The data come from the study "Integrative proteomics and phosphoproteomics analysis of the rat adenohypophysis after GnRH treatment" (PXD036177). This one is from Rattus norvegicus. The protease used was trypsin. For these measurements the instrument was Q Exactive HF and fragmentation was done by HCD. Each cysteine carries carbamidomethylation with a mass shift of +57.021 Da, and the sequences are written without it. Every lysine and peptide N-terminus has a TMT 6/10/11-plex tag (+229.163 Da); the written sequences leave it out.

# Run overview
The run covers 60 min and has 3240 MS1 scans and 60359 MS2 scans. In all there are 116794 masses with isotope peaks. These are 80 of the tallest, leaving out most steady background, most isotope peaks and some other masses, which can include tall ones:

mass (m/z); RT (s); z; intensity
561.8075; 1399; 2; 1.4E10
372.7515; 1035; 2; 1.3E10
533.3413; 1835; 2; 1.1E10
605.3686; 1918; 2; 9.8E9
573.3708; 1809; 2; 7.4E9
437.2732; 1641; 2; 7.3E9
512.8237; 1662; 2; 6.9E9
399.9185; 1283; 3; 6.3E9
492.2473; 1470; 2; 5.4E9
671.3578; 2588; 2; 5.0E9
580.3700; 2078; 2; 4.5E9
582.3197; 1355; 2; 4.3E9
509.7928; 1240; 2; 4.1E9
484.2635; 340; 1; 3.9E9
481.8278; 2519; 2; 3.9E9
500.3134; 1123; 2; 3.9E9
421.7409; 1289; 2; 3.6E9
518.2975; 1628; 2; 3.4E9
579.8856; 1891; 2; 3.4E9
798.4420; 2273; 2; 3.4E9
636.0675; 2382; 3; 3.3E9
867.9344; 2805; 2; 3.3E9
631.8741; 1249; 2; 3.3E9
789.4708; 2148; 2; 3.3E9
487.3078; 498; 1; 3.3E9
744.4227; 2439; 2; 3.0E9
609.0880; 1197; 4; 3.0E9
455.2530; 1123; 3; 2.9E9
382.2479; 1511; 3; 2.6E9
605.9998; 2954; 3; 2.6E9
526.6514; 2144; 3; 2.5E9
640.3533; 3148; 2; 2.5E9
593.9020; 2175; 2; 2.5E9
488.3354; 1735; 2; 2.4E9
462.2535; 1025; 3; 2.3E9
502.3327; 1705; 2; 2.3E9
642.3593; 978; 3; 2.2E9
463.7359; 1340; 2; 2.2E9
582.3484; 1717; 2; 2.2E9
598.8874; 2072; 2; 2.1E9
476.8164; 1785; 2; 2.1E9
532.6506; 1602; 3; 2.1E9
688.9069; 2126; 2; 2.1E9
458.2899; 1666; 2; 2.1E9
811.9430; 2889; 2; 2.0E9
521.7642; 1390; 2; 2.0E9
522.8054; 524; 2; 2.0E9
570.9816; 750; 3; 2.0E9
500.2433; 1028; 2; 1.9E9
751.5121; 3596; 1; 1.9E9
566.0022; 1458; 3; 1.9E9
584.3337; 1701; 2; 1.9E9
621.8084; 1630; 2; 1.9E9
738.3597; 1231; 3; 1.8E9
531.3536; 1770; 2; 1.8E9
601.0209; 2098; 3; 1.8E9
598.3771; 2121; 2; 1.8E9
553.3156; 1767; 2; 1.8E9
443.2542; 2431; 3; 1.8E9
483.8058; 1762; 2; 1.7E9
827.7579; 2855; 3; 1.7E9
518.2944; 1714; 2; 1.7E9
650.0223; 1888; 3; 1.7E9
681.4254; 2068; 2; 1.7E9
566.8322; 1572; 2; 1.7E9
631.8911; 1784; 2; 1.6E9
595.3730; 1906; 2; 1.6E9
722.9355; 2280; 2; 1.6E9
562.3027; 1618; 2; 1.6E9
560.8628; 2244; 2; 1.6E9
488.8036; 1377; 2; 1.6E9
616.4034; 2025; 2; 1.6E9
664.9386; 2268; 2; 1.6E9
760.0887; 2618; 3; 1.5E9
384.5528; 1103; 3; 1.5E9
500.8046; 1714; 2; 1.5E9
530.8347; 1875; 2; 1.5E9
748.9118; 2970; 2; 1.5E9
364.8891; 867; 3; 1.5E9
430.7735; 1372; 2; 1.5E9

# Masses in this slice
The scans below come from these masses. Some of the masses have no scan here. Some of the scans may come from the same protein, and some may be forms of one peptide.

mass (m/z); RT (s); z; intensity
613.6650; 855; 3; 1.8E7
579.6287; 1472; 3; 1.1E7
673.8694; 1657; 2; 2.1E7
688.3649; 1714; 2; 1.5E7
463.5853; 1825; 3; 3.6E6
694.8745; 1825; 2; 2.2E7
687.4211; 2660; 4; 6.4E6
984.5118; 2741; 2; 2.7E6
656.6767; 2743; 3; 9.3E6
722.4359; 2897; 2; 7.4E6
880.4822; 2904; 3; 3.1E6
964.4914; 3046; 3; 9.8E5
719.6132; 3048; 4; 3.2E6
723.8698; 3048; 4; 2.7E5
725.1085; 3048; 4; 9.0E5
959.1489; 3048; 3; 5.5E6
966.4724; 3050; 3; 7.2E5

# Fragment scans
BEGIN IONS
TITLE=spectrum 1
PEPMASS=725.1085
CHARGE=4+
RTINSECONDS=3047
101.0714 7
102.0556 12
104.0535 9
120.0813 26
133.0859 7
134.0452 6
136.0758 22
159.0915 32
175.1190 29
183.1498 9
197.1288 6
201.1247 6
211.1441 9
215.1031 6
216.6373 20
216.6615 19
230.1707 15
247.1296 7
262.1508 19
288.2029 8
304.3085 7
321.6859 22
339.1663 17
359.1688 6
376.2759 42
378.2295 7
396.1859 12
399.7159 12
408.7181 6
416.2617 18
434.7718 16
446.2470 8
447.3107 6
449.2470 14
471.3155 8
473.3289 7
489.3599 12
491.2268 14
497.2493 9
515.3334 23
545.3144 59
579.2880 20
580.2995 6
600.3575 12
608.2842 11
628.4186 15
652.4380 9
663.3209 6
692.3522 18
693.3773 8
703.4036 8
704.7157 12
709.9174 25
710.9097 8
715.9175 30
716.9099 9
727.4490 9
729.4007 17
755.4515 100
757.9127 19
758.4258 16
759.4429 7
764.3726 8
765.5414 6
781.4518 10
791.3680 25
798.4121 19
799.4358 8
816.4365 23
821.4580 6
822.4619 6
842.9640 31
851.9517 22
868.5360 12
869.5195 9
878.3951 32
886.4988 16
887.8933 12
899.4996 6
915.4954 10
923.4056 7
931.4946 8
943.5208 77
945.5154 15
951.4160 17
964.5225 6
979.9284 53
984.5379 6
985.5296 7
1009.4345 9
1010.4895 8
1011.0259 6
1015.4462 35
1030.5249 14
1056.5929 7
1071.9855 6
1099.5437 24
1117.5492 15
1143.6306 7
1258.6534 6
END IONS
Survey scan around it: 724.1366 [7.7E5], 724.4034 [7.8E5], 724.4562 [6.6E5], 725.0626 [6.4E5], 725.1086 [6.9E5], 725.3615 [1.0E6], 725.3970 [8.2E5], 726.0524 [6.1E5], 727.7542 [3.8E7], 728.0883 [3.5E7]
Candidate peptides: none found

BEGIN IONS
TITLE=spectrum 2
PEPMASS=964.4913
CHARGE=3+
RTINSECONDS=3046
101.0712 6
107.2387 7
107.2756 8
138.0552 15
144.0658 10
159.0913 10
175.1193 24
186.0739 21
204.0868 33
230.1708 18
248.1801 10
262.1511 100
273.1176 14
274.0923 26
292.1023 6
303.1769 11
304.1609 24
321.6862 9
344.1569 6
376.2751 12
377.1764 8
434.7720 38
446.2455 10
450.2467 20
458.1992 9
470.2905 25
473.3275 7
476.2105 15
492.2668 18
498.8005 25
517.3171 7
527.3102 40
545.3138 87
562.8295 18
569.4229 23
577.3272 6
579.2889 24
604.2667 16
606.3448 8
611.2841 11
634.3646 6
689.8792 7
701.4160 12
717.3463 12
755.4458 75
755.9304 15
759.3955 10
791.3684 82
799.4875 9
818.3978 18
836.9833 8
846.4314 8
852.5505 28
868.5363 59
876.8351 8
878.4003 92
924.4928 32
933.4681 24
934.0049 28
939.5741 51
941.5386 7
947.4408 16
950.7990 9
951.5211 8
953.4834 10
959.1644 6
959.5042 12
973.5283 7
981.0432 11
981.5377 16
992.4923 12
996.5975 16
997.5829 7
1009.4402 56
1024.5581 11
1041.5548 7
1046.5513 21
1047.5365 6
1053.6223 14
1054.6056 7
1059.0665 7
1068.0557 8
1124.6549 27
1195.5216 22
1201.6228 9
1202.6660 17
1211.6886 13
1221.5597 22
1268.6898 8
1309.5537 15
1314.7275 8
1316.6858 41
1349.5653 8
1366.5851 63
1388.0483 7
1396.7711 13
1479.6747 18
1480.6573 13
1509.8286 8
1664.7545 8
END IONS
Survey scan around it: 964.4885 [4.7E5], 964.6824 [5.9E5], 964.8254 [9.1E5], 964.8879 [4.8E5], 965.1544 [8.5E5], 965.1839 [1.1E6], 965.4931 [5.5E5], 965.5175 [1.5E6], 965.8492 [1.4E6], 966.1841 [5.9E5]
Candidate peptides:
1) DTVPLLAGGASGQLGNW(ox)MSPDEFQR: likely
2) DTVPLLAGGASGQLGNWM(ox)SPDEFQR: unlikely
The fragments leave the site open.
Source protein: Phosphoenolpyruvate carboxykinase [GTP], mitochondrial (Pck2, F1LQJ7)
Assigned peaks for the first candidate:
101.0712	Q immonium
159.0913	W immonium
175.1193	y1
230.1708	intact tag
273.1176	SGQ internal
303.1769	y2
344.1569	ASGQ internal
446.2455	b2
450.2467	y3
517.3171	a3
527.3102	b3-H2O
545.3138	b3
579.2889	y4
755.4458	b5
791.3684	y6
868.5363	b6
878.4003	y7
939.5741	b7
996.5975	b8
1009.4402	y8
1053.6223	b9
1124.6549	b10
1211.6886	b11
1396.7711	b13

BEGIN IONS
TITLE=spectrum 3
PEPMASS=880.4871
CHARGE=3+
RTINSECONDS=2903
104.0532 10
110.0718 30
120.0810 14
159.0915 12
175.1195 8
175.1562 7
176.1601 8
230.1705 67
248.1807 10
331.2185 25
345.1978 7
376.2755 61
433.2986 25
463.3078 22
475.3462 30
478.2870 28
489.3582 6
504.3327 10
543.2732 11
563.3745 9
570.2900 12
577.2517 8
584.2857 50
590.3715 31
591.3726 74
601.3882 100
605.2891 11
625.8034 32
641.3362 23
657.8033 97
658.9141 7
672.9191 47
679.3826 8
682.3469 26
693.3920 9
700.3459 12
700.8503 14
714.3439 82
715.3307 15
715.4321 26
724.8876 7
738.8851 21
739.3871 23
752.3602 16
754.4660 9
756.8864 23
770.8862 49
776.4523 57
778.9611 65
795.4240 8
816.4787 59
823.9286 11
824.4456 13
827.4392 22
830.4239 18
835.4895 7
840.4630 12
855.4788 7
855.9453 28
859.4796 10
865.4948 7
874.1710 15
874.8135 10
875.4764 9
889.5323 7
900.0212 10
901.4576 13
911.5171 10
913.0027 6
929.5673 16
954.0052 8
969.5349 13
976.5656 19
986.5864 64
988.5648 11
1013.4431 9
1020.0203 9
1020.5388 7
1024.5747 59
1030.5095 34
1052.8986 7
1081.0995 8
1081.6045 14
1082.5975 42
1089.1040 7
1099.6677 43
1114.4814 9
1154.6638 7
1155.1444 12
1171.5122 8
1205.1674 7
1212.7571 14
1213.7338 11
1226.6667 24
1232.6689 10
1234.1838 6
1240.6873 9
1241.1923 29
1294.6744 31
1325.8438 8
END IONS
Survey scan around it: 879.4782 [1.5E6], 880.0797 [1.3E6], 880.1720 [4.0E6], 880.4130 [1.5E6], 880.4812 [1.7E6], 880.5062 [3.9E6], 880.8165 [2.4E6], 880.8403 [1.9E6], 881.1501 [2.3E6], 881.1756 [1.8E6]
Candidate peptides:
1) DEGWLAEHM(ox)LILGITNPAGK: probable
Source protein: Phosphoenolpyruvate carboxykinase [GTP], mitochondrial (Pck2, F1LQJ7)
Assigned peaks:
104.0532	M immonium
110.0718	H immonium
159.0915	W immonium
230.1705	intact tag
345.1978	b1
376.2755	y1
433.2986	y2
504.3327	y3
584.2857	b8++
601.3882	y4
657.8033	b9++
714.3439	b10++
715.4321	y5
770.8862	b11++
816.4787	y6
827.4392	b12++
830.4239	b5
855.9453	b13++
874.8135	precursor-NH3+++
901.4576	b6
929.5673	y7
954.0052	b15-H2O++
986.5864	y8
1020.0203	b16++
1030.5095	b7
1099.6677	y9
1212.7571	y10
1325.8438	y11
Further peaks fit a co-eluting peptide: TFLPELGKPDIEFTESK, charge 3, m/z 880.17; its peaks: y2 463.3078, b2 478.2870, b3 591.3726, y5 840.4630, y7 1082.5975, y9 1294.6744

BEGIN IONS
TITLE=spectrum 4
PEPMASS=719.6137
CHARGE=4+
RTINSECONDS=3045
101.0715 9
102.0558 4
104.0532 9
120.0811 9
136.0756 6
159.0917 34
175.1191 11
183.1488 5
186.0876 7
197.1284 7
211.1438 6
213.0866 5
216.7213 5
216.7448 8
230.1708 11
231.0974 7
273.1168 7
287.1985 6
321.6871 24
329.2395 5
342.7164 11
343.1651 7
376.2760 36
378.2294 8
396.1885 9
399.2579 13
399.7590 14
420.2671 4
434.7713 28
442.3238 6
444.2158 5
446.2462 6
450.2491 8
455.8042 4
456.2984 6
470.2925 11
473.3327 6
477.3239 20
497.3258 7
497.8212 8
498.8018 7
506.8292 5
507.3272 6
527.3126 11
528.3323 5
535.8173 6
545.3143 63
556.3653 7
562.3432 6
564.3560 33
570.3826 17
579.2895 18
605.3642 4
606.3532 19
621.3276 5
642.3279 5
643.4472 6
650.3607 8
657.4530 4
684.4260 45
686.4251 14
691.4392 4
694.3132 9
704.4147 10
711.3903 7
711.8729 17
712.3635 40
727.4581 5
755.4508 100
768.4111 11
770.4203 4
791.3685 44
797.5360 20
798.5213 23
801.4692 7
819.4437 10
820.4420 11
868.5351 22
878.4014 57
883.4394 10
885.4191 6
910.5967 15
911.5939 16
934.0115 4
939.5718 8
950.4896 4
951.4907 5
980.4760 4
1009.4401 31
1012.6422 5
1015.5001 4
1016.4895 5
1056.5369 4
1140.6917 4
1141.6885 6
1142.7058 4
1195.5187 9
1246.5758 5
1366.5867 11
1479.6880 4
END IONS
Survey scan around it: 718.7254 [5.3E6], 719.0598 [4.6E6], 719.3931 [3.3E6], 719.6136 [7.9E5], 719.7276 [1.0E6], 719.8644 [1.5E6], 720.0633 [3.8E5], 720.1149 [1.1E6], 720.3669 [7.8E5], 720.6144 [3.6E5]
Candidate peptides:
1) DTVPLLAGGASGQLGNWMSPDEFQR: confident
Source protein: Phosphoenolpyruvate carboxykinase [GTP], mitochondrial (Pck2, F1LQJ7)
Assigned peaks:
101.0715	Q immonium
102.0558	E immonium
104.0532	M immonium
120.0811	F immonium
159.0917	W immonium
175.1191	y1
186.0876	AGG internal
230.1708	intact tag
396.1885	y6++
446.2462	b2
450.2491	y3
545.3143	b3
579.2895	y4
694.3132	y5
727.4581	a5
755.4508	b5
791.3685	y6
868.5351	b6
878.4014	y7
939.5718	b7
1009.4401	y8
1195.5187	y9
1366.5867	y11
Further peaks fit a co-eluting peptide: VINQILTEMDGM(ox)STK, charge 3, m/z 718.73; its peaks: y1 376.2760, b2 442.3238, y2 477.3239, b3 556.3653, y3 564.3560, b4 684.4260, y4 711.3903, y5 768.4111, y6 883.4394, b6 910.5967, b8 1140.6917

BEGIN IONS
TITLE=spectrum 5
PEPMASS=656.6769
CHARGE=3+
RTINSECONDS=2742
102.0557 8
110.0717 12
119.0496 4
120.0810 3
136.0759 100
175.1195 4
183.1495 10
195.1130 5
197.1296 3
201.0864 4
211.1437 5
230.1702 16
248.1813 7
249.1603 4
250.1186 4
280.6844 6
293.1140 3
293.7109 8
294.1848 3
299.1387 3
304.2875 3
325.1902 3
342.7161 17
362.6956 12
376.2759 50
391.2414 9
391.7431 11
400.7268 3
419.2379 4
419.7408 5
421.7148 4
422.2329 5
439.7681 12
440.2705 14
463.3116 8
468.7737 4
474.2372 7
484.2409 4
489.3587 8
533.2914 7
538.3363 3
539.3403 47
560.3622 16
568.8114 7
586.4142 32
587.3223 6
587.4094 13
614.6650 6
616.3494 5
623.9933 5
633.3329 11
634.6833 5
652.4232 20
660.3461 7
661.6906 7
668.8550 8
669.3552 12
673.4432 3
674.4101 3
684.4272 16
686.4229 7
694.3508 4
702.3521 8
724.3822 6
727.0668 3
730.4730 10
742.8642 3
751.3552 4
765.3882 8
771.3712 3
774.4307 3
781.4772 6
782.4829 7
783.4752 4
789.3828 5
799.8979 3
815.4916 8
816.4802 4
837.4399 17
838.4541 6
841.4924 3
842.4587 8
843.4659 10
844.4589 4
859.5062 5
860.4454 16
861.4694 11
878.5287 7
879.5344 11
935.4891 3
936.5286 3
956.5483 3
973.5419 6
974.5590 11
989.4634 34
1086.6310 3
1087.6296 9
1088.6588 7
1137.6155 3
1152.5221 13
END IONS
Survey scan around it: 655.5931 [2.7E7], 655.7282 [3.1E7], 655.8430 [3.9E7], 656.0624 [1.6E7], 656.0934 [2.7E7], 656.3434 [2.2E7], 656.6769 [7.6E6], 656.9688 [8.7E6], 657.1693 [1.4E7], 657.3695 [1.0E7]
Candidate peptides:
1) EDIDSAEYYLYK selected as M+1: confident
Source protein: Small ribosomal subunit protein mS27 (Mrps27, D4A3E8)
Assigned peaks:
102.0557	E immonium
136.0759	Y immonium
230.1702	intact tag
376.2759	y1
474.2372	b2
539.3403	y2
587.3223	b3
633.3329	y8++
652.4232	y3
702.3521	b4
771.3712	b5-H2O
789.3828	b5
815.4916	y4
989.4634	b7
1152.5221	b8

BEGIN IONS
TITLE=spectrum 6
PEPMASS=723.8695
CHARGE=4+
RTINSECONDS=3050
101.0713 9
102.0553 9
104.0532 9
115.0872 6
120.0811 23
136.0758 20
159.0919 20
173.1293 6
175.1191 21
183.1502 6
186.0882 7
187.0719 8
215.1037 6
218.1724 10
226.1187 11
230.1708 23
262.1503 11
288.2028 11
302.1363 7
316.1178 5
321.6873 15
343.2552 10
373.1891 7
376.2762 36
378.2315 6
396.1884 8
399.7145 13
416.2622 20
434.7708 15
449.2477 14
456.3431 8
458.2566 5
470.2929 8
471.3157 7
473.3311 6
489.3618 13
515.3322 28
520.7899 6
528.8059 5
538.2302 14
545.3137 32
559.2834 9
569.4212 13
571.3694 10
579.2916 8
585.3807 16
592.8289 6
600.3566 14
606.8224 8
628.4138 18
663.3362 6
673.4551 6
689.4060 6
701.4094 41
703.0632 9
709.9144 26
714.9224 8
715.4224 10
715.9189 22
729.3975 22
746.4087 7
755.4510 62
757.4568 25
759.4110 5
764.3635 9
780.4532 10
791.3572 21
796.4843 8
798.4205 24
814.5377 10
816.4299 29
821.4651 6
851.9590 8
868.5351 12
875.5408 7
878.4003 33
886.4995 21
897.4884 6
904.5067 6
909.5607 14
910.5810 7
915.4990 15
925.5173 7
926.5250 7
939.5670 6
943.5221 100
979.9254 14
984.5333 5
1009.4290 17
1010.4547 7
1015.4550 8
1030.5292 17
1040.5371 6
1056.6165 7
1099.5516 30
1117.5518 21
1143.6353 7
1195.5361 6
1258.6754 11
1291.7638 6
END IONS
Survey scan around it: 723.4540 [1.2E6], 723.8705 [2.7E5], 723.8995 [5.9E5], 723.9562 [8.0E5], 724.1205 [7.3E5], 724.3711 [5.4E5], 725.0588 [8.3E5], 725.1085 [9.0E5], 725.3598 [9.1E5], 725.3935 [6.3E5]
Candidate peptides:
1) DTVPLLAGGASGQLGNW(ox)MSPDEFQR selected as M+1: possible
2) DTVPLLAGGASGQLGNWM(ox)SPDEFQR selected as M+1: unlikely
The fragments leave the site open.
Source protein: Phosphoenolpyruvate carboxykinase [GTP], mitochondrial (Pck2, F1LQJ7)
Assigned peaks for the first candidate:
101.0713	Q immonium
102.0553	E immonium
104.0532	M immonium
120.0811	F immonium
159.0919	W immonium
175.1191	y1
230.1708	intact tag
396.1884	y6++
545.3137	b3
579.2916	y4
755.4510	b5
868.5351	b6
878.4003	y7
939.5670	b7

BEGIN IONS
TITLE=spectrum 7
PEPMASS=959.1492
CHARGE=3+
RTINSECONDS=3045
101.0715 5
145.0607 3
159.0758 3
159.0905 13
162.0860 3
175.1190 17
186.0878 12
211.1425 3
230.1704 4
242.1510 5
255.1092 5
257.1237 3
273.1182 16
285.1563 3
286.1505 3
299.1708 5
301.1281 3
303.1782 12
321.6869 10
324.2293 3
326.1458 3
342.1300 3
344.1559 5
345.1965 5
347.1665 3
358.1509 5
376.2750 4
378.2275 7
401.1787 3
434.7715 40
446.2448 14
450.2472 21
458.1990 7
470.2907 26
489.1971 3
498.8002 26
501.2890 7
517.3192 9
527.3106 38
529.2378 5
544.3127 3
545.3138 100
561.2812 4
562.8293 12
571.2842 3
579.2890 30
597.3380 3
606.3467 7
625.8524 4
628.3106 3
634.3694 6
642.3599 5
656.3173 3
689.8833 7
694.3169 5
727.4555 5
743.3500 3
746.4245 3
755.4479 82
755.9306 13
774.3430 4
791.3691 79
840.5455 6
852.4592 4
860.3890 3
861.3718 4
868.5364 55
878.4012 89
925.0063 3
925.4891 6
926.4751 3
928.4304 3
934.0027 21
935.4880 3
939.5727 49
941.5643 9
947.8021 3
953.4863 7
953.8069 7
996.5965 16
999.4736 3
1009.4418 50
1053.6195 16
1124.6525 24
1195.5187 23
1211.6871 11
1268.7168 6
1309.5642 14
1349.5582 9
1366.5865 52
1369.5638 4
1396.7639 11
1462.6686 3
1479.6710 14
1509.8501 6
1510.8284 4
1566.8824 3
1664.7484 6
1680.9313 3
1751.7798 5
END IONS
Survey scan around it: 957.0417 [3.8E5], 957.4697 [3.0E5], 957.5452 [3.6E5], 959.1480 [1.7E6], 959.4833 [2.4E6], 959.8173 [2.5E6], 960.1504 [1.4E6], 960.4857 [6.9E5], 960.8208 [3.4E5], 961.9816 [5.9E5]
Same neutral mass as scan 4, in a different charge state and at about the same time. Recurring here: scan 4's y3, y4, y5, y6, y7, y8, y9 and y11.
Candidate peptides:
1) DTVPLLAGGASGQLGNWMSPDEFQR: confident
Source protein: Phosphoenolpyruvate carboxykinase [GTP], mitochondrial (Pck2, F1LQJ7)
Assigned peaks:
101.0715	Q immonium
145.0607	SG internal
159.0758	AS internal
159.0905	W immonium
175.1190	y1
186.0878	GQ internal
211.1425	PL internal
230.1704	intact tag
242.1510	QL internal
255.1092	SGQ-H2O internal
257.1237	AGGA internal
273.1182	SGQ internal
285.1563	LGN internal
286.1505	y2-NH3
299.1708	GQL internal
301.1281	NW internal
303.1782	y2
324.2293	PLL internal
342.1300	PDE internal
344.1559	ASGQ internal
345.1965	b1
358.1509	GNW internal
446.2448	b2
450.2472	y3
489.1971	PDEF internal
517.3192	a3
545.3138	b3
561.2812	y4-H2O
579.2890	y4
694.3169	y5
727.4555	a5
755.4479	b5
774.3430	y6-NH3
791.3691	y6
840.5455	a6
860.3890	y7-H2O
861.3718	y7-NH3
868.5364	b6
878.4012	y7
939.5727	b7
996.5965	b8
1009.4418	y8
1053.6195	b9
1124.6525	b10
1195.5187	y9
1211.6871	b11
1268.7168	b12
1309.5642	y10
1349.5582	y11-NH3
1366.5865	y11
1396.7639	b13
1479.6710	y12
1509.8501	b14
1566.8824	b15
1664.7484	y14
1751.7798	y15

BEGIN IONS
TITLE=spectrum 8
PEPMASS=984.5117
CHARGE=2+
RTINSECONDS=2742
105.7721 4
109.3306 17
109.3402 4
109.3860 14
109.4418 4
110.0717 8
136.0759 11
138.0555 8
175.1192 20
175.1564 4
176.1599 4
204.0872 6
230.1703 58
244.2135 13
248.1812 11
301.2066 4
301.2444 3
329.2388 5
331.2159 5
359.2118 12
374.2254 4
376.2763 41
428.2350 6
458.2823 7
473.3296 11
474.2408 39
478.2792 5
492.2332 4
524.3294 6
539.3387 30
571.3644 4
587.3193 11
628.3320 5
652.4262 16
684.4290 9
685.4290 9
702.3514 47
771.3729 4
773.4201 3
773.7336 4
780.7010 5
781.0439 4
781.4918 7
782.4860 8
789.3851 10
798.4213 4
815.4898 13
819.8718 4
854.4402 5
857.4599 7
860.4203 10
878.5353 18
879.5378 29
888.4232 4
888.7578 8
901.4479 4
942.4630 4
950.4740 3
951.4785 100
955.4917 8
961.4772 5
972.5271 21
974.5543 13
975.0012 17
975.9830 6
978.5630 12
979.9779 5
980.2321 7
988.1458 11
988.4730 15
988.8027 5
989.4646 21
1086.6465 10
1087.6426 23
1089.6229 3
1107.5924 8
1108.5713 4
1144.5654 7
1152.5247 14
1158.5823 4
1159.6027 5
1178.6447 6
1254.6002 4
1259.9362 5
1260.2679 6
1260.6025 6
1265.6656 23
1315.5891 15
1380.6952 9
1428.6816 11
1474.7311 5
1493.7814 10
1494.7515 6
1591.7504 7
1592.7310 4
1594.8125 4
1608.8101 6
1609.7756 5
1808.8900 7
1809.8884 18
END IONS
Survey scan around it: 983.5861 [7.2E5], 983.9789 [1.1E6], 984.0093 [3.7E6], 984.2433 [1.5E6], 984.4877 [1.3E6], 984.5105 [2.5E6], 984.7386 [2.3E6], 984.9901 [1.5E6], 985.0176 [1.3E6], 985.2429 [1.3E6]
Candidate peptides:
1) EDIDSAEYYLYK selected as M+1: confident
Source protein: Small ribosomal subunit protein mS27 (Mrps27, D4A3E8)
Assigned peaks:
136.0759	Y immonium
230.1703	intact tag
331.2159	a1
359.2118	b1
376.2763	y1
474.2408	b2
539.3387	y2
587.3193	b3
652.4262	y3
702.3514	b4
771.3729	b5-H2O
789.3851	b5
815.4898	y4
860.4203	b6
975.0012	precursor-H2O++
978.5630	y5
989.4646	b7
1107.5924	y6
1152.5247	b8
1178.6447	y7
1265.6656	y8
1315.5891	b9
1380.6952	y9
1428.6816	b10
1493.7814	y10
1591.7504	b11
1608.8101	y11

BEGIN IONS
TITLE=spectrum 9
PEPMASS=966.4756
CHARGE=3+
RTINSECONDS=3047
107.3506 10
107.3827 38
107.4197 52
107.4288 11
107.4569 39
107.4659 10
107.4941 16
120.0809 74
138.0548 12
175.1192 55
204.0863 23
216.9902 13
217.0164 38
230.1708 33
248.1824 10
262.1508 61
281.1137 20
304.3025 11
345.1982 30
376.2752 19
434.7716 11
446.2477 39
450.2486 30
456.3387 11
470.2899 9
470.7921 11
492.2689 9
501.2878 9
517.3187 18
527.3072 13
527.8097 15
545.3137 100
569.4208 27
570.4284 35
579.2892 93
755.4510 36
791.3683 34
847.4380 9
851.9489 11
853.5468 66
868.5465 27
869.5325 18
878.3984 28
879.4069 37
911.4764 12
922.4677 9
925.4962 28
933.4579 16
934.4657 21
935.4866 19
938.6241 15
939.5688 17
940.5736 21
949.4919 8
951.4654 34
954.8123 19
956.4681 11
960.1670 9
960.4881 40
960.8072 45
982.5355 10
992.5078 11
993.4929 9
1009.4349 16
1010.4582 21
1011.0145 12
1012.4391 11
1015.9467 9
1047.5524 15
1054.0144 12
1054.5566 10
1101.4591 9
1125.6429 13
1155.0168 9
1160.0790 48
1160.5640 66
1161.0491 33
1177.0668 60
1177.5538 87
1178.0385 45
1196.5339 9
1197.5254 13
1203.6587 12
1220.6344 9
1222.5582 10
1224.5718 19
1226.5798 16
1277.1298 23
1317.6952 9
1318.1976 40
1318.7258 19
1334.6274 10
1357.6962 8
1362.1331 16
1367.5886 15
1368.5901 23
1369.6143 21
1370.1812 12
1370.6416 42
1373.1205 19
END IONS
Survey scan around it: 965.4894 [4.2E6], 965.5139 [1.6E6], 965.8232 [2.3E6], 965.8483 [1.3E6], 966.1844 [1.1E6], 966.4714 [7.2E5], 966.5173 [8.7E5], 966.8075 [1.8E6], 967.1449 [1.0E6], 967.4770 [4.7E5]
Candidate peptides: unidentified

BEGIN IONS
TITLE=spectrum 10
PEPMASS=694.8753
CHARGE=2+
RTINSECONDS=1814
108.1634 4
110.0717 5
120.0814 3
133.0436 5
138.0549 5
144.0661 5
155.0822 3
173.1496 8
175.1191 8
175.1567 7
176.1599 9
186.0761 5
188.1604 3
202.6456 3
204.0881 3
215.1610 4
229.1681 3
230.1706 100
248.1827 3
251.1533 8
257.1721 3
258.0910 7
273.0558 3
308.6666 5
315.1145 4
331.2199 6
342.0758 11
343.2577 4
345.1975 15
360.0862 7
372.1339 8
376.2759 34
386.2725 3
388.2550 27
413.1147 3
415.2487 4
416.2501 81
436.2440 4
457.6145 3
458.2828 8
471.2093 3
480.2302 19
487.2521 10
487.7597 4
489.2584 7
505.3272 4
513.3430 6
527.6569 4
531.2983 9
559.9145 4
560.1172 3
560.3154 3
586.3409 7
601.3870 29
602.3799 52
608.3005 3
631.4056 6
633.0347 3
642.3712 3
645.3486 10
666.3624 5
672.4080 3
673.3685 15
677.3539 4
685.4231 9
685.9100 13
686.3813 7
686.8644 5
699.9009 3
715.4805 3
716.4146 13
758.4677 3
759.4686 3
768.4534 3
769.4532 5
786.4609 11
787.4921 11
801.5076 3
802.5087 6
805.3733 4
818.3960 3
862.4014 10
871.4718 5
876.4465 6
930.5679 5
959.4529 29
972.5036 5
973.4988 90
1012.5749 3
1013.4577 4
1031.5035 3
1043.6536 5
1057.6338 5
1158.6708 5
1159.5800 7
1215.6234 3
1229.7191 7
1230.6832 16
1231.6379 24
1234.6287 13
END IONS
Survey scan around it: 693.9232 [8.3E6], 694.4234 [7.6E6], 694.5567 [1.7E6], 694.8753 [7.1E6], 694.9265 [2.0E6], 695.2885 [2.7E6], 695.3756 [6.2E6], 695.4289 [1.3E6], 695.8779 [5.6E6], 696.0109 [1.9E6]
Candidate peptides:
1) WPCNPEK: confident
Source protein: Phosphoenolpyruvate carboxykinase [GTP], mitochondrial (Pck2, F1LQJ7)
Assigned peaks:
133.0436	C(cam) immonium
230.1706	intact tag
372.1339	PCN internal
376.2759	y1
388.2550	a1
416.2501	b1
487.2521	y6++
716.4146	y4
876.4465	y5
973.4988	y6

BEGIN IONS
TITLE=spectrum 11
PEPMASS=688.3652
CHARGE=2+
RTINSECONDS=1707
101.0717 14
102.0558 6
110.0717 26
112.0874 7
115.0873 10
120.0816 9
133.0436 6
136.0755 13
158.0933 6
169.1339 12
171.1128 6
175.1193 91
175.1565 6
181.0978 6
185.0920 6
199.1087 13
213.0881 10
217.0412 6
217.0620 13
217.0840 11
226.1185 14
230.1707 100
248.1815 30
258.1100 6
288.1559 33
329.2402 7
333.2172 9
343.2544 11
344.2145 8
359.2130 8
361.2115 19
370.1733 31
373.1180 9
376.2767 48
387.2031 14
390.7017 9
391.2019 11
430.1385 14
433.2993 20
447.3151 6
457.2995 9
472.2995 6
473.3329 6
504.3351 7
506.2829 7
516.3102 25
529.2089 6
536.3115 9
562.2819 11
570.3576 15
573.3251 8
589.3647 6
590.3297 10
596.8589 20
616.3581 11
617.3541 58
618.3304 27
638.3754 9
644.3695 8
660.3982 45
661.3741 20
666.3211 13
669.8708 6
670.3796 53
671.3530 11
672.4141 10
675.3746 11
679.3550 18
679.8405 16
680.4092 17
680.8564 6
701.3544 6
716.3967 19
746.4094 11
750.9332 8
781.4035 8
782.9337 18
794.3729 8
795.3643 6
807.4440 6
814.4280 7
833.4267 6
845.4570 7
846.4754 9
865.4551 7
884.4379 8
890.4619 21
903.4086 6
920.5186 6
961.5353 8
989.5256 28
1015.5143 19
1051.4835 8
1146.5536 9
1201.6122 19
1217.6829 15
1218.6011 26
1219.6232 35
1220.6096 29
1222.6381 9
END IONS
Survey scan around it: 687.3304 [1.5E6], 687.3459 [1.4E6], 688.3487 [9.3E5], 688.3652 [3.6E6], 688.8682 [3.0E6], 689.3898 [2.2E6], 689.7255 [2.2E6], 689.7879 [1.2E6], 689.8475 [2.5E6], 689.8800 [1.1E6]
Candidate peptides:
1) MSNLASGVPDR: confident
Source protein: Ig-like domain-containing protein (ENSRNOG00000066406, A0A8I6AI41)
Assigned peaks:
112.0874	R-NH3 immonium
158.0933	y1-NH3
175.1193	y1
230.1707	intact tag
333.2172	a1
361.2115	b1
370.1733	y3-NH3
387.2031	y3
562.2819	b3
675.3746	b4
679.3550	precursor-H2O++
679.8405	precursor-NH3++
701.3544	y7
746.4094	b5
814.4280	y8
833.4267	b6
890.4619	b7
961.5353	a8
989.5256	b8
1015.5143	y10
1201.6122	b10

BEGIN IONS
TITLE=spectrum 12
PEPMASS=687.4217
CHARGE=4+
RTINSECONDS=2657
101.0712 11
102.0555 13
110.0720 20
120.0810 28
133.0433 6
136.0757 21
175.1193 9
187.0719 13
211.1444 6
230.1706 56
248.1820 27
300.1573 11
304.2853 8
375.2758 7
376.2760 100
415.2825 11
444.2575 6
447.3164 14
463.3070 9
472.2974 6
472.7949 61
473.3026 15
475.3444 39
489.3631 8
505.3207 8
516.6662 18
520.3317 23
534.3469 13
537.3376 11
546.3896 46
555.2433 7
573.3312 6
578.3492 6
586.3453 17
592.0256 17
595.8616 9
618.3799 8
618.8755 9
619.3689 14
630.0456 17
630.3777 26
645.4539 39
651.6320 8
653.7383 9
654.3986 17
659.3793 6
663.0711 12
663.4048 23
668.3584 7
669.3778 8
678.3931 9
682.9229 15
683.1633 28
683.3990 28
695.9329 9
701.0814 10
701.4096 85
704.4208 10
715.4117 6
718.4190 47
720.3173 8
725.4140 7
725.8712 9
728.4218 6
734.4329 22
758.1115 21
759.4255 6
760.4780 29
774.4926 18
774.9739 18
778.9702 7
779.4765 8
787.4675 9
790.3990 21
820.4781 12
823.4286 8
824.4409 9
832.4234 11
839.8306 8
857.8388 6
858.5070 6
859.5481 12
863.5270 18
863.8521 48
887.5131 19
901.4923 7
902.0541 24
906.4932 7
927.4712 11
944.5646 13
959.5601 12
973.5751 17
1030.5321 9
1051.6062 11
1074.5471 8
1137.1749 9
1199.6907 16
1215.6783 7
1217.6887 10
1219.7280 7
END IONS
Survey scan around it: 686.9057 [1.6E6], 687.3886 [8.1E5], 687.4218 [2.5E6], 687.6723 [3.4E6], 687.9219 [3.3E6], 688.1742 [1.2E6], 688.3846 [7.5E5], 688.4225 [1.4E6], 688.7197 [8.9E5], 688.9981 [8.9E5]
Candidate peptides:
1) KLEDFVKPENVDVAVK: confident
Source protein: Squalene synthase (Fdft1, Q02769)
Assigned peaks:
102.0555	E immonium
120.0810	F immonium
230.1706	intact tag
376.2760	y1
415.2825	b3++
472.7949	b4++
475.3444	y2
516.6662	b7+++
546.3896	y3
555.2433	PENVD internal
592.0256	b9+++
595.8616	b6++
630.0456	b10+++
630.3777	b10+++ isotope
645.4539	y4
663.0711	b11+++
663.4048	b11+++ isotope
682.9229	precursor-H2O++++
683.1633	precursor-NH3++++
701.4096	b12+++
734.4329	b13+++
758.1115	b14+++
760.4780	y5
774.4926	b7++
778.9702	y10++
779.4765	y10++ isotope
859.5481	y6
902.0541	y12++
959.5601	y13++
973.5751	y7
1051.6062	b12++
1199.6907	y9

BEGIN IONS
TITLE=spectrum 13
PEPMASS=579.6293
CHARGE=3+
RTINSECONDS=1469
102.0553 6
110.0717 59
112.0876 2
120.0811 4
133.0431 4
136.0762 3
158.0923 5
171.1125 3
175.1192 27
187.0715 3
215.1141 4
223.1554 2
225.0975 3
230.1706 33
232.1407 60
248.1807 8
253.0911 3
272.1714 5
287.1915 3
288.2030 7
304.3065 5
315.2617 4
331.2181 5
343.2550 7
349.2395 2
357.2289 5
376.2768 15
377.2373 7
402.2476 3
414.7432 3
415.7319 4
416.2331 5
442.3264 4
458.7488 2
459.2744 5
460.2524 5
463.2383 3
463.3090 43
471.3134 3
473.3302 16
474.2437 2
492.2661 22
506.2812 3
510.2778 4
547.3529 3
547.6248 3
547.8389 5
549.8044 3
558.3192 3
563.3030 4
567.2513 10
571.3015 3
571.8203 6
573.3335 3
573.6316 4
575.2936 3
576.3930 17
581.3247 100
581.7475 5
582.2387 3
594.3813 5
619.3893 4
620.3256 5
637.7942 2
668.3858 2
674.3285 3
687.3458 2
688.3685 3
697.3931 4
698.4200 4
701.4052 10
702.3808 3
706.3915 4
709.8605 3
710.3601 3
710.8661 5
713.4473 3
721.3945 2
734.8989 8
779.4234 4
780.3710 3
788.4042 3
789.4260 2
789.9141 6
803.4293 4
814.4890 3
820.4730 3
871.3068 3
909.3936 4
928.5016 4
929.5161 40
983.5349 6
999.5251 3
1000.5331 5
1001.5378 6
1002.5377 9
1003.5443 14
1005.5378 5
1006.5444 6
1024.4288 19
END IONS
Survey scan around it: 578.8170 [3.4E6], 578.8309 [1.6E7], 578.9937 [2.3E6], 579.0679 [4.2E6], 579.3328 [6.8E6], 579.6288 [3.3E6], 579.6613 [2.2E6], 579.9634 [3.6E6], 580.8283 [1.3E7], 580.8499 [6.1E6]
Candidate peptides:
1) DFQCEDHISK: confident
Source protein: G kinase-anchoring protein 1 (Gkap1, Q5XIG5)
Assigned peaks:
102.0553	E immonium
110.0717	H immonium
120.0811	F immonium
133.0431	C(cam) immonium
223.1554	y2-H2O++
230.1706	intact tag
357.2289	y4++
376.2768	y1
414.7432	y5++
463.3090	y2
492.2661	b2
576.3930	y3
620.3256	b3
637.7942	b8++
713.4473	y4
909.3936	b5
1024.4288	b6

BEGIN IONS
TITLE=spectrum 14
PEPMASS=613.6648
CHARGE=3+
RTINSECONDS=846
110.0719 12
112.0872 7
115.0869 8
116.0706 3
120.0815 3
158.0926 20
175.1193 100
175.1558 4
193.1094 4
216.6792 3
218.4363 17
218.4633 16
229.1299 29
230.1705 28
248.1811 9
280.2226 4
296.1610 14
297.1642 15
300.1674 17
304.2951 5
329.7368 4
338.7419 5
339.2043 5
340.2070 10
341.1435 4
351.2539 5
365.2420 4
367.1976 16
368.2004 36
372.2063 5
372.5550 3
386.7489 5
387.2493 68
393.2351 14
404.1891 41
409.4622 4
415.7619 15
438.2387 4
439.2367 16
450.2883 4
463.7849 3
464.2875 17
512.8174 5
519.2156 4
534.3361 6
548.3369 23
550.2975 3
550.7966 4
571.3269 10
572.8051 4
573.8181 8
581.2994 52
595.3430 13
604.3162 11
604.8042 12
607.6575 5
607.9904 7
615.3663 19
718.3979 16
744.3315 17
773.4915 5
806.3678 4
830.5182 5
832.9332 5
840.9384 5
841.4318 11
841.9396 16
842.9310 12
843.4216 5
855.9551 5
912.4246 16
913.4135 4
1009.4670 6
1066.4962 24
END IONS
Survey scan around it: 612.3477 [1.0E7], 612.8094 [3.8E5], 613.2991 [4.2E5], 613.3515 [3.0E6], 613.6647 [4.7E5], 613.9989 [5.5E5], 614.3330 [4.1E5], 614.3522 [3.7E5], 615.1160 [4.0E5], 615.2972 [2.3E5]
Candidate peptides:
1) KADGPPAPQDGGDR: confident
Source protein: TBC1 domain family, member 10b (Predicted) (Tbc1d10b, A6I9M3)
Assigned peaks:
112.0872	R-NH3 immonium
158.0926	y1-NH3
175.1193	y1
230.1705	intact tag
329.7368	b2++
341.1435	PQD internal
387.2493	b3++
404.1891	y4
415.7619	b4++
464.2875	b5++
512.8174	b6++
519.2156	y5
548.3369	b7++
607.6575	precursor-H2O+++
607.9904	precursor-NH3+++
718.3979	b10++
744.3315	y7
773.4915	b3
830.5182	b4
832.9332	b13++
912.4246	y9
1009.4670	y10
1066.4962	y11

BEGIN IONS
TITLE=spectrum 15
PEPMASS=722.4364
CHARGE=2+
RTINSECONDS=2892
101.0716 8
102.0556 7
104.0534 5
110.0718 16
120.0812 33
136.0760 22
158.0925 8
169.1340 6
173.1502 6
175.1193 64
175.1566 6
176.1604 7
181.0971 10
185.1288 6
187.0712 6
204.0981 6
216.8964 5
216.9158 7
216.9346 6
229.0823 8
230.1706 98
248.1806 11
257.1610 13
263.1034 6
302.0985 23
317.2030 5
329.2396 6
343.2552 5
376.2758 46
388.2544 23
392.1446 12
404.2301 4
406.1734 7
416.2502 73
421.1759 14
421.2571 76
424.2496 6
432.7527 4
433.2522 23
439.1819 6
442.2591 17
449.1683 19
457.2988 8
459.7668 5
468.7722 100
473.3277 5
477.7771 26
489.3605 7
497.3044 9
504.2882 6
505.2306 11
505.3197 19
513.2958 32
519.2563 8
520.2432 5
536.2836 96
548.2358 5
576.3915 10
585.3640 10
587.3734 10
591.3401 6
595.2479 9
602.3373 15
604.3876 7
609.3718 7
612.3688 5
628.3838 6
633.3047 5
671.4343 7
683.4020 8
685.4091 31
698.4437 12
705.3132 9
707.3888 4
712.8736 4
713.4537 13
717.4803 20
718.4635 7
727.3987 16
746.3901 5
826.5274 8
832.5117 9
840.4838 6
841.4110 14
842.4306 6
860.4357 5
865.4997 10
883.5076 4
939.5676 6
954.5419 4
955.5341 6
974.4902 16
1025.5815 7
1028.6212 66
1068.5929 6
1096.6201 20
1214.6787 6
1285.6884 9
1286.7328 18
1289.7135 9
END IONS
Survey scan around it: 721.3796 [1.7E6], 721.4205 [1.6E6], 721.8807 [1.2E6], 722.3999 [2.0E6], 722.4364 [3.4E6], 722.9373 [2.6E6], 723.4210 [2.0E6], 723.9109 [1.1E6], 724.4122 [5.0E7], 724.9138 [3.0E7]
Candidate peptides:
1) WPVDLVEK: confident
Source protein: Glycogen phosphorylase, liver form (Pygl, P09811)
Assigned peaks:
102.0556	E immonium
230.1706	intact tag
376.2758	y1
388.2544	a1
416.2502	b1
505.3197	y2
604.3876	y3
612.3688	b3
727.3987	b4
840.4838	b5
1028.6212	y7
1068.5929	b7

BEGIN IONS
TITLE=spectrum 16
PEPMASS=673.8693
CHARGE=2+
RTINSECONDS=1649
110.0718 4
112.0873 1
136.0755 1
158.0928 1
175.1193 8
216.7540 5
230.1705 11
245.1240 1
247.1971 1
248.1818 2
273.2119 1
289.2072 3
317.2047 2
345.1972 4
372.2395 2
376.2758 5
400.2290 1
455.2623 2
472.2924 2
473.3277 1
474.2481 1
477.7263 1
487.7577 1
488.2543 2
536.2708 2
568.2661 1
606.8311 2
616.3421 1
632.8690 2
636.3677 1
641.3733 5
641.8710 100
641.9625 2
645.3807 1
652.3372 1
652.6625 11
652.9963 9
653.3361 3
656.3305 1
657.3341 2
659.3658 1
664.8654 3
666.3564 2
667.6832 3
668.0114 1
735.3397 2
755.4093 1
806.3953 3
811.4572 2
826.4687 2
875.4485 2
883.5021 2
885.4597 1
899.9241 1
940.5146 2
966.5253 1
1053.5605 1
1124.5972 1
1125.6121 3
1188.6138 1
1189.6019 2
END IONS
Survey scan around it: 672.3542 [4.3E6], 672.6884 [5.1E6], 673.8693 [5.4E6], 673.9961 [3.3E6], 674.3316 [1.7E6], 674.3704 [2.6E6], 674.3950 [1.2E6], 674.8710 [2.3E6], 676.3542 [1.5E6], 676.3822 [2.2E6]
Candidate peptides:
1) SM(ox)GPLGSPLSR: probable
Source protein: Phosphoenolpyruvate carboxykinase [GTP], mitochondrial (Pck2, F1LQJ7)
Assigned peaks:
112.0873	R-NH3 immonium
158.0928	y1-NH3
175.1193	y1
230.1705	intact tag
245.1240	y2-NH3
289.2072	a1
317.2047	b1
455.2623	y4-NH3
472.2924	y4
616.3421	y6
641.8710	precursor-CH4SO++
664.8654	precursor-H2O++
811.4572	b7-CH4SO
826.4687	y8
875.4485	b7
883.5021	y9

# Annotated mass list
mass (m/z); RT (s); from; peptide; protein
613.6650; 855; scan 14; KADGPPAPQDGGDR; Tbc1d10b
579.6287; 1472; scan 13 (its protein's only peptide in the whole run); DFQCEDHISK; Gkap1 (rests on one peptide)
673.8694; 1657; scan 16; SM(ox)GPLGSPLSR; Pck2
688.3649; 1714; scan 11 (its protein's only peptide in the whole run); MSNLASGVPDR; Ig-like domain-containing protein (A0A8I6AI41) (rests on one peptide)
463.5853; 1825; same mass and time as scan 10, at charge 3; WPCNPEK; Pck2
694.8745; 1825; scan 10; WPCNPEK; Pck2
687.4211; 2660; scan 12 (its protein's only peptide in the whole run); KLEDFVKPENVDVAVK; Fdft1 (rests on one peptide)
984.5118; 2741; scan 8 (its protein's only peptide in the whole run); EDIDSAEYYLYK selected as M+1; Mrps27 (rests on one peptide)
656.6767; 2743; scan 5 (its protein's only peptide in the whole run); EDIDSAEYYLYK selected as M+1; Mrps27 (rests on one peptide)
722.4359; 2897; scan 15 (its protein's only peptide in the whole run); WPVDLVEK; Pygl (rests on one peptide)
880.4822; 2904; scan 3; DEGWLAEHM(ox)LILGITNPAGK; Pck2
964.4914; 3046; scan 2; DTVPLLAGGASGQLGNW(ox)MSPDEFQR (site uncertain); Pck2
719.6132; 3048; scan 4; DTVPLLAGGASGQLGNWMSPDEFQR; Pck2
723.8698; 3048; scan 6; DTVPLLAGGASGQLGNW(ox)MSPDEFQR selected as M+1 (site uncertain); Pck2
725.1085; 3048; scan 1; unknown; -
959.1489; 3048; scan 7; DTVPLLAGGASGQLGNWMSPDEFQR; Pck2
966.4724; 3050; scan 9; unknown; -

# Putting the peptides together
- Scans 2, 3, 4, 6, 7, 10 and 16: 4 peptides of Phosphoenolpyruvate carboxykinase [GTP], mitochondrial (Pck2, F1LQJ7). These scans cover residues 145-169, 190-200, 255-261 and 302-321 of its 667 residues.